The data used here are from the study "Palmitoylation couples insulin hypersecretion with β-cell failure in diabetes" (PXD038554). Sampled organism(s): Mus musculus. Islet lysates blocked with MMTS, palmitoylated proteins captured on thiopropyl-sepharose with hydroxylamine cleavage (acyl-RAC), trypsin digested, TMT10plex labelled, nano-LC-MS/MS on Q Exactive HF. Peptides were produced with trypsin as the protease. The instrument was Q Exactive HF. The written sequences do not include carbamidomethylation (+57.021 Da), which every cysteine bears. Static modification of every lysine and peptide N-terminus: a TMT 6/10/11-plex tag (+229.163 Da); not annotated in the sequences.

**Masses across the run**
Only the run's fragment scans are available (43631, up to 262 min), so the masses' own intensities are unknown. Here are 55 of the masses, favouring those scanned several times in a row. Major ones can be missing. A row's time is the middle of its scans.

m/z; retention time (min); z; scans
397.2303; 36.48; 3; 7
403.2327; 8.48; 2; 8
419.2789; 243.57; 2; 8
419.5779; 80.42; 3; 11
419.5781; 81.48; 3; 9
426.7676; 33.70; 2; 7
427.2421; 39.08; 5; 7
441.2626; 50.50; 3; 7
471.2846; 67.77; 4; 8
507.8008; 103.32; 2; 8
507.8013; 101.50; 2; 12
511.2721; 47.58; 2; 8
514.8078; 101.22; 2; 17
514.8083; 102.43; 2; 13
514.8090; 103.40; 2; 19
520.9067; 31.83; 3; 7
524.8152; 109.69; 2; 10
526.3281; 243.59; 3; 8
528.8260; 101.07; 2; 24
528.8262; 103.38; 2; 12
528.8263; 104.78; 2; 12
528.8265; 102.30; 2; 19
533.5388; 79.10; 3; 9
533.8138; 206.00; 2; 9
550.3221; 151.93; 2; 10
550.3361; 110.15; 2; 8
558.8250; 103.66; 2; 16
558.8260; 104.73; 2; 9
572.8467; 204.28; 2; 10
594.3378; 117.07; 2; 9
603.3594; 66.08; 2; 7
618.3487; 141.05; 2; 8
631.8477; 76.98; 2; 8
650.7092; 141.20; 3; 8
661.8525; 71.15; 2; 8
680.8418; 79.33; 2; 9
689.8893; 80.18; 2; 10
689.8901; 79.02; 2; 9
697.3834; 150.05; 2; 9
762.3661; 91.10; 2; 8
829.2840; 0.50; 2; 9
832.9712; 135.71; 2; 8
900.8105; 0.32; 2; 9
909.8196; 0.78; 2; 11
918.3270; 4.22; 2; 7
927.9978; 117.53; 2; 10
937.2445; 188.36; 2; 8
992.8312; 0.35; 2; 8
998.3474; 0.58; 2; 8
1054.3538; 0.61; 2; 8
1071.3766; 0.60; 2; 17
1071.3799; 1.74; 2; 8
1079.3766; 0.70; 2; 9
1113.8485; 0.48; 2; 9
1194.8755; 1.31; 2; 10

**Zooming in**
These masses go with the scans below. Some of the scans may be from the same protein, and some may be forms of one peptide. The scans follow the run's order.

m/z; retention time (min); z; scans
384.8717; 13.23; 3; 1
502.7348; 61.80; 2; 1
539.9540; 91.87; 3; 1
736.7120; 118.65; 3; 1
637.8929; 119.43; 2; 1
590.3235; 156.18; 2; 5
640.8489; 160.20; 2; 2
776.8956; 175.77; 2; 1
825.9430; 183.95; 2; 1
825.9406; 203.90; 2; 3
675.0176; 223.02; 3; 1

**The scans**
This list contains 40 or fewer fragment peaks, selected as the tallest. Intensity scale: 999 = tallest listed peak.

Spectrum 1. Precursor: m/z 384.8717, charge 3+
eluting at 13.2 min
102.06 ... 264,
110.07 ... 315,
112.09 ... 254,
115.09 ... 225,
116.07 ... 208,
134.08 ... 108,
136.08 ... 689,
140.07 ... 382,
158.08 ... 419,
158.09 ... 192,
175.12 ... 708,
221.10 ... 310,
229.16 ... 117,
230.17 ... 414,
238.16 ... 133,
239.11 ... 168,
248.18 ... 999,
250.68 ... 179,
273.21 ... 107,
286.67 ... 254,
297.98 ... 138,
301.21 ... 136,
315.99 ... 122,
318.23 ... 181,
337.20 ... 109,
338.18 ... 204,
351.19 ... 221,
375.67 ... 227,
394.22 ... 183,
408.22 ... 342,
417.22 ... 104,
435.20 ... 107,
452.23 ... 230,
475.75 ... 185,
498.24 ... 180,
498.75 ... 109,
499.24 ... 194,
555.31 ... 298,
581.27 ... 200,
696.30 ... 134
Candidate: ARDENYR
Estimated probability: 0.99
Runners-up: none found
Fragment annotation: 175.12 -> y1 | 338.18 -> y2 | 452.23 -> y3 | 581.27 -> y4 | 696.30 -> y5 | 301.21 -> b1 | 229.16 -> b2++ | 286.67 -> b3++ | 351.19 -> b4++ | 408.22 -> b5++ | 158.09 -> y1-NH3 | 435.20 -> y3-NH3 | 555.31 -> b3-NH3 | 273.21 -> a1 | 102.06 -> immonium E | 112.09 -> immonium R-NH3 | 136.08 -> immonium Y | 230.17 -> cleaved tag

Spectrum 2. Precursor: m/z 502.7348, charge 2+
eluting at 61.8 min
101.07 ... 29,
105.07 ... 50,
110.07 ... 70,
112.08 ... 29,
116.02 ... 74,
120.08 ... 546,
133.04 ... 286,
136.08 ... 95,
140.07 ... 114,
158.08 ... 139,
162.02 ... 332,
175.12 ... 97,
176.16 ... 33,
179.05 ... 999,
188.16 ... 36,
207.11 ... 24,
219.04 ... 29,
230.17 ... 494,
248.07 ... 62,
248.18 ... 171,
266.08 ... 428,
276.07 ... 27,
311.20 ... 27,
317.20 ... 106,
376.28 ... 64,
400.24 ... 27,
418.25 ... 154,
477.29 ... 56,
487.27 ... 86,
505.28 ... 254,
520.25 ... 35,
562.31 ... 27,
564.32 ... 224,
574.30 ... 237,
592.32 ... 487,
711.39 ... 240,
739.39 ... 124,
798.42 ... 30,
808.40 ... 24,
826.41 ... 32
Candidate: STSSFSC
Estimated probability: 0.99
Runners-up: none found
Fragment annotation: 179.05 -> y1 | 266.08 -> y2 | 317.20 -> b1 | 418.25 -> b2 | 505.28 -> b3 | 592.32 -> b4 | 739.39 -> b5 | 826.41 -> b6 | 248.07 -> y2-H2O | 400.24 -> b2-H2O | 487.27 -> b3-H2O | 574.30 -> b4-H2O | 808.40 -> b6-H2O | 477.29 -> a3 | 564.32 -> a4 | 711.39 -> a5 | 798.42 -> a6 | 120.08 -> immonium F | 133.04 -> immonium C(cam) | 230.17 -> cleaved tag

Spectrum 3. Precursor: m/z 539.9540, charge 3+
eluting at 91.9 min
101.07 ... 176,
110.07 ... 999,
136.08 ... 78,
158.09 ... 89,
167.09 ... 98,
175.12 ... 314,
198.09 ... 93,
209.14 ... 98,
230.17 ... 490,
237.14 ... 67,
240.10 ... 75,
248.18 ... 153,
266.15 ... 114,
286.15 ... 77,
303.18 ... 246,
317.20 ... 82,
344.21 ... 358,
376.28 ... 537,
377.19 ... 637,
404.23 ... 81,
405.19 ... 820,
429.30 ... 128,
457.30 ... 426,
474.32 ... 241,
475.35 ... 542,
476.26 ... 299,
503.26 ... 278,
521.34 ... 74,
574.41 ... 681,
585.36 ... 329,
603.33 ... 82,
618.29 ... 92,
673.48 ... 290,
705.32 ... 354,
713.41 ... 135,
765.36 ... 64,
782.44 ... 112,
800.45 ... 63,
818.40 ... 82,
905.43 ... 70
Candidate: NLQQSISDAEQR
Estimated probability: 0.99
Runners-up: none found
Fragment annotation: 175.12 -> y1 | 303.18 -> y2 | 503.26 -> y4 | 618.29 -> y5 | 705.32 -> y6 | 818.40 -> y7 | 905.43 -> y8 | 344.21 -> b1 | 457.30 -> b2 | 585.36 -> b3 | 713.41 -> b4 | 800.45 -> b5 | 158.09 -> y1-NH3 | 286.15 -> y2-NH3 | 782.44 -> b5-H2O | 429.30 -> a2 | 101.07 -> immonium Q | 230.17 -> cleaved tag

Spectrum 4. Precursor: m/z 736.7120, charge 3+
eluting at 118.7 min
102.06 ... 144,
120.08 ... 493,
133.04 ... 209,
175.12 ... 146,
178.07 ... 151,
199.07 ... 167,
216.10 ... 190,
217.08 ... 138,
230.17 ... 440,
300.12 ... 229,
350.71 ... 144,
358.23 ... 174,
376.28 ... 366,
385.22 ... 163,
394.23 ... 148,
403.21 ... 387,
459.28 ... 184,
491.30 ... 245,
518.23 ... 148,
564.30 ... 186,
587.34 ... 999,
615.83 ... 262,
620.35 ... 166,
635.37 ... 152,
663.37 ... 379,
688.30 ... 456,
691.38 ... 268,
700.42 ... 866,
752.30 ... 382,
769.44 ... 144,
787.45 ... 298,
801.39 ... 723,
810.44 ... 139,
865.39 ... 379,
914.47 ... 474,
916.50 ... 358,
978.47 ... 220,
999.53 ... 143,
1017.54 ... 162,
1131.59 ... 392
Candidate: QTQISETNVILSM[+15.9949]DNNR
Estimated probability: 0.99
Runners-up: none found
Fragment annotation: 175.12 -> y1 | 403.21 -> y3 | 518.23 -> y4 | 752.30 -> y6 | 865.39 -> y7 | 978.47 -> y8 | 358.23 -> b1 | 459.28 -> b2 | 587.34 -> b3 | 700.42 -> b4 | 787.45 -> b5 | 916.50 -> b6 | 1017.54 -> b7 | 1131.59 -> b8 | 688.30 -> y6-CH4SO | 801.39 -> y7-CH4SO | 914.47 -> y8-CH4SO | 769.44 -> b5-H2O | 999.53 -> b7-H2O | 199.07 -> internal-SE-H2O | 216.10 -> internal-TN | 217.08 -> internal-SE | 102.06 -> immonium E | 230.17 -> cleaved tag

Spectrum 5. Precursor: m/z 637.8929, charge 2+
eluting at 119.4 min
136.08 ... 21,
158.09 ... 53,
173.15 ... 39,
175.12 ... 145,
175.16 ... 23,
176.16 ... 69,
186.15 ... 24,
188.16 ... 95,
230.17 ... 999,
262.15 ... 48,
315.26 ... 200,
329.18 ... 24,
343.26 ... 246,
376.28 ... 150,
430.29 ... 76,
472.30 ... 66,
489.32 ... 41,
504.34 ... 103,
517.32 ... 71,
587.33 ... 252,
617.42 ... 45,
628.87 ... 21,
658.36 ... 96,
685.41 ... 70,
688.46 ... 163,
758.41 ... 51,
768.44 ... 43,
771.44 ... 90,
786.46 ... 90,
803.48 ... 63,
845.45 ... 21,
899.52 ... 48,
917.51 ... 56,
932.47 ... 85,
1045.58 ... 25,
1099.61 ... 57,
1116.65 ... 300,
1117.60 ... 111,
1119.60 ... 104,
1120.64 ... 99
Candidate: LEDALQK
Estimated probability: 0.99
Runners-up: none found
Fragment annotation: 376.28 -> y1 | 504.34 -> y2 | 617.42 -> y3 | 688.46 -> y4 | 803.48 -> y5 | 343.26 -> b1 | 472.30 -> b2 | 587.33 -> b3 | 658.36 -> b4 | 771.44 -> b5 | 786.46 -> y5-NH3 | 315.26 -> a1 | 230.17 -> cleaved tag

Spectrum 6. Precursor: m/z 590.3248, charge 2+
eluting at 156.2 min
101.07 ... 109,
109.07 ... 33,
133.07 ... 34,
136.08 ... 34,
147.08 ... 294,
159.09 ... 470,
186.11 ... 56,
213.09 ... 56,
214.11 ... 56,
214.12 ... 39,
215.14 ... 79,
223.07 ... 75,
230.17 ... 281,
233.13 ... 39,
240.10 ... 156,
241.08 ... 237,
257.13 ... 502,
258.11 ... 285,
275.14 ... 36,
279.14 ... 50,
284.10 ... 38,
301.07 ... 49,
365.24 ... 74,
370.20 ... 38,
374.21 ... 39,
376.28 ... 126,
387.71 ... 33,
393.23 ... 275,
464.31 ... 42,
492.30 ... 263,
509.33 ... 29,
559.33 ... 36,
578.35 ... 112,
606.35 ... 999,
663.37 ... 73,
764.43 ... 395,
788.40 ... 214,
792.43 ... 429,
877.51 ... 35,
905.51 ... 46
Candidate: YVNWIQQ
Estimated probability: 0.98
Runners-up: none found
Fragment annotation: 147.08 -> y1 | 275.14 -> y2 | 393.23 -> b1 | 492.30 -> b2 | 606.35 -> b3 | 792.43 -> b4 | 905.51 -> b5 | 257.13 -> y2-H2O | 258.11 -> y2-NH3 | 365.24 -> a1 | 464.31 -> a2 | 578.35 -> a3 | 764.43 -> a4 | 877.51 -> a5 | 214.12 -> internal-VN | 101.07 -> immonium Q | 136.08 -> immonium Y | 159.09 -> immonium W | 230.17 -> cleaved tag

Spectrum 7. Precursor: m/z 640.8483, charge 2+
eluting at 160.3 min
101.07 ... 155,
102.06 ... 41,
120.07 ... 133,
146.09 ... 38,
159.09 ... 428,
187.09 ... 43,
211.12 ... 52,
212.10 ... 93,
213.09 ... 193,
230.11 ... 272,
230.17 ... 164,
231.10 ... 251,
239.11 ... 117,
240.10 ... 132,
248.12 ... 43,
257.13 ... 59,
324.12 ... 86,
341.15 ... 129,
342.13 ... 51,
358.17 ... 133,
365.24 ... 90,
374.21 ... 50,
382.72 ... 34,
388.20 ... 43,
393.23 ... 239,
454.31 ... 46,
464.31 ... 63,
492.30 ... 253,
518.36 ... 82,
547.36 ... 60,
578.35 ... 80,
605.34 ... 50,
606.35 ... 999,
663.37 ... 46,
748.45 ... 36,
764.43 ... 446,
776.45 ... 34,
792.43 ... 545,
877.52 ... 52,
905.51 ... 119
Against scan 6, the neutral mass is about 101.05 Da heavier. The peaks in common include that scan's b1, b2, b3, b4 and b5. Shifted by that mass: that scan's y1 to 248.12 (y2 here).
Candidate: YVNWIQQT
Estimated probability: 0.99
Runners-up: none found
Fragment annotation: 120.07 -> y1 | 248.12 -> y2 | 393.23 -> b1 | 492.30 -> b2 | 606.35 -> b3 | 792.43 -> b4 | 905.51 -> b5 | 102.06 -> y1-H2O | 230.11 -> y2-H2O | 231.10 -> y2-NH3 | 358.17 -> y3-H2O | 365.24 -> a1 | 464.31 -> a2 | 578.35 -> a3 | 764.43 -> a4 | 877.52 -> a5 | 257.13 -> internal-QQ | 101.07 -> immonium Q | 159.09 -> immonium W | 230.17 -> cleaved tag

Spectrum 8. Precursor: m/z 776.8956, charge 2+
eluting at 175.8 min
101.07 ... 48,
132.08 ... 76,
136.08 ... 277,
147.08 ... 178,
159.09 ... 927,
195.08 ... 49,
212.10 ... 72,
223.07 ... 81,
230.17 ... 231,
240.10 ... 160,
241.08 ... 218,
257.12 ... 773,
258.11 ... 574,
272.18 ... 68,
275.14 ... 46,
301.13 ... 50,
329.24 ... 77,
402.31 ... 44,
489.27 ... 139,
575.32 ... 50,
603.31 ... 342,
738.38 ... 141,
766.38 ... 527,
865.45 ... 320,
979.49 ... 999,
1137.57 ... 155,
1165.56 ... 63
Compared with scan 6, the neutral mass is about 373.14 Da heavier. The peaks in common include that scan's y1 and y2. Moved by the same mass: that scan's b1 to 766.38 (b4 here), b2 to 865.45 (b5 here), b3 to 979.49 (b6 here), b4 to 1165.56 (b7 here).
Candidate: VCNYVNWIQQ
Estimated probability: 0.99
Runners-up: none found
Fragment annotation: 147.08 -> y1 | 275.14 -> y2 | 329.24 -> b1 | 489.27 -> b2 | 603.31 -> b3 | 766.38 -> b4 | 865.45 -> b5 | 979.49 -> b6 | 1165.56 -> b7 | 257.12 -> y2-H2O | 258.11 -> y2-NH3 | 575.32 -> a3 | 738.38 -> a4 | 1137.57 -> a7 | 301.13 -> internal-NW | 101.07 -> immonium Q | 136.08 -> immonium Y | 159.09 -> immonium W | 230.17 -> cleaved tag

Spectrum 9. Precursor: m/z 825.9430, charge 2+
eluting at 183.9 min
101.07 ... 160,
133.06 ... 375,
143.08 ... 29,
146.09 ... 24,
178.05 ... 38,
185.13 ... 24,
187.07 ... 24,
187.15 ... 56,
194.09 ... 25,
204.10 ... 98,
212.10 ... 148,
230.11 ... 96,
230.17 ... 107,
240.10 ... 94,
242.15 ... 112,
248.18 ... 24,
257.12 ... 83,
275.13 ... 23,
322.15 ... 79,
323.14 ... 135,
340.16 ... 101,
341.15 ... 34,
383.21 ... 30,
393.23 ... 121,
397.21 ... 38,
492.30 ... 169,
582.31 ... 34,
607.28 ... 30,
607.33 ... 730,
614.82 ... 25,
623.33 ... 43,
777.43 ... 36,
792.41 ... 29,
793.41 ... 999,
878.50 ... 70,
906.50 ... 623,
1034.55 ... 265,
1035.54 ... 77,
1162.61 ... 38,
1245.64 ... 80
Against scan 7, the neutral mass is about 370.19 Da heavier. The peaks in common include scan 7's b1 and b2. Shifted by that mass: scan 7's b4 to 1162.61 (b7 here).
Candidate: YVN[+0.9840]WIQQTIAAN
Estimated probability: 0.99
Runners-up: none found
Fragment annotation: 133.06 -> y1 | 204.10 -> y2 | 275.13 -> y3 | 393.23 -> b1 | 492.30 -> b2 | 607.33 -> b3 | 793.41 -> b4 | 906.50 -> b5 | 1034.55 -> b6 | 1162.61 -> b7 | 187.07 -> y2-NH3 | 257.12 -> y3-H2O | 1245.64 -> b8-H2O | 878.50 -> a5 | 143.08 -> internal-AA | 185.13 -> internal-IA | 212.10 -> internal-QT-H2O | 230.11 -> internal-QT | 242.15 -> internal-IQ | 101.07 -> immonium Q | 230.17 -> cleaved tag

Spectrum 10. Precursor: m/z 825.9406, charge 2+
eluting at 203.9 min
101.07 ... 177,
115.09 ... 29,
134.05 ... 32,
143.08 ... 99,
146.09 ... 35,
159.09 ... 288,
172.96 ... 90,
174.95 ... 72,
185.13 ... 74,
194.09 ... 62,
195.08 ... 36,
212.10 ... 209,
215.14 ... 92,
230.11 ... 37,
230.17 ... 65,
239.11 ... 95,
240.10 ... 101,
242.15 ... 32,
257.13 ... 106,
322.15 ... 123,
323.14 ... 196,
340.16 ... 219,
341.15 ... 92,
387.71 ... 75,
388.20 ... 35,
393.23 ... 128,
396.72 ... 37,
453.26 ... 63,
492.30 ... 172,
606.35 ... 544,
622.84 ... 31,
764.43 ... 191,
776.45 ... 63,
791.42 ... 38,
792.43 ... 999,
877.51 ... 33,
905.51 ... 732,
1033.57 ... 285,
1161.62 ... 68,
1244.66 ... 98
Against scan 7, the neutral mass is about 370.18 Da heavier. Recurring here: that scan's b1, b2, b3, b4 and b5.
Candidate: YVNWIQQTIAAN[+0.9840]
Estimated probability: 0.98
Runners-up: none found
Fragment annotation: 134.05 -> y1 | 393.23 -> b1 | 492.30 -> b2 | 606.35 -> b3 | 792.43 -> b4 | 905.51 -> b5 | 1033.57 -> b6 | 1161.62 -> b7 | 1244.66 -> b8-H2O | 764.43 -> a4 | 877.51 -> a5 | 115.09 -> internal-AA-CO | 143.08 -> internal-AA | 185.13 -> internal-IA | 212.10 -> internal-QT-H2O | 215.14 -> internal-TI | 230.11 -> internal-QT | 242.15 -> internal-IQ | 257.13 -> internal-QQ | 101.07 -> immonium Q | 159.09 -> immonium W | 230.17 -> cleaved tag

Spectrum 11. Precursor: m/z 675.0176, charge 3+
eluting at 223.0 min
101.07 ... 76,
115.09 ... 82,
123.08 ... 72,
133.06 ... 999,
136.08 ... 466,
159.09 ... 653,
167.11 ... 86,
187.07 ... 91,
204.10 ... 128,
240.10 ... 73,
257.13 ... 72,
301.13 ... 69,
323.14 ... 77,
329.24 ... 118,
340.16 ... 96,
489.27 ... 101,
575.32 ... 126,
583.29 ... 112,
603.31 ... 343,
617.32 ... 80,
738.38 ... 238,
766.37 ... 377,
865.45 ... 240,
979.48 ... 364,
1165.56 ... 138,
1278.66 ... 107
Against scan 8, the neutral mass is about 470.25 Da heavier. The peaks in common include scan 8's b1, b2, b3, b4, b5, b6 and b7. Shifted by that mass: that scan's y1 to 617.32 (y6 here).
Candidate: VCNYVNWIQQTIAAN
Estimated probability: 0.99
Runners-up: none found
Fragment annotation: 133.06 -> y1 | 204.10 -> y2 | 617.32 -> y6 | 329.24 -> b1 | 489.27 -> b2 | 603.31 -> b3 | 766.37 -> b4 | 865.45 -> b5 | 979.48 -> b6 | 1165.56 -> b7 | 1278.66 -> b8 | 187.07 -> y2-NH3 | 257.13 -> y3-H2O | 575.32 -> a3 | 738.38 -> a4 | 301.13 -> internal-NW | 101.07 -> immonium Q | 136.08 -> immonium Y | 159.09 -> immonium W

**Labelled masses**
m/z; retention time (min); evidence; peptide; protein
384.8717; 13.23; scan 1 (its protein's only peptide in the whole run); ARDENYR; Vkorc1 (rests on one peptide)
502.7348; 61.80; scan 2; STSSFSC; -
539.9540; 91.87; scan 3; NLQQSISDAEQR; -
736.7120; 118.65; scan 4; QTQISETNVILSM[+15.9949]DNNR; -
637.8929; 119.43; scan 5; LEDALQK; -
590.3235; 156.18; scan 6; YVNWIQQ; Trypsin (P00761) of Sus scrofa, a contaminant
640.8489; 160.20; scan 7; YVNWIQQT; Trypsin (P00761) of Sus scrofa, a contaminant
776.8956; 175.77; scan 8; VCNYVNWIQQ; Trypsin (P00761) of Sus scrofa, a contaminant
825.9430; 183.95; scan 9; YVN[+0.9840]WIQQTIAAN; Trypsin (P00761) of Sus scrofa, a contaminant
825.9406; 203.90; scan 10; YVNWIQQTIAAN[+0.9840]; Trypsin (P00761) of Sus scrofa, a contaminant
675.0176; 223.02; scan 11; VCNYVNWIQQTIAAN; Trypsin (P00761) of Sus scrofa, a contaminant

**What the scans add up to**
- Scans 6, 7, 8, 9, 10 and 11: 5 peptides of Trypsin (P00761, Sus scrofa), a common contaminant. These scans cover residues 217-231 of its 231 residues.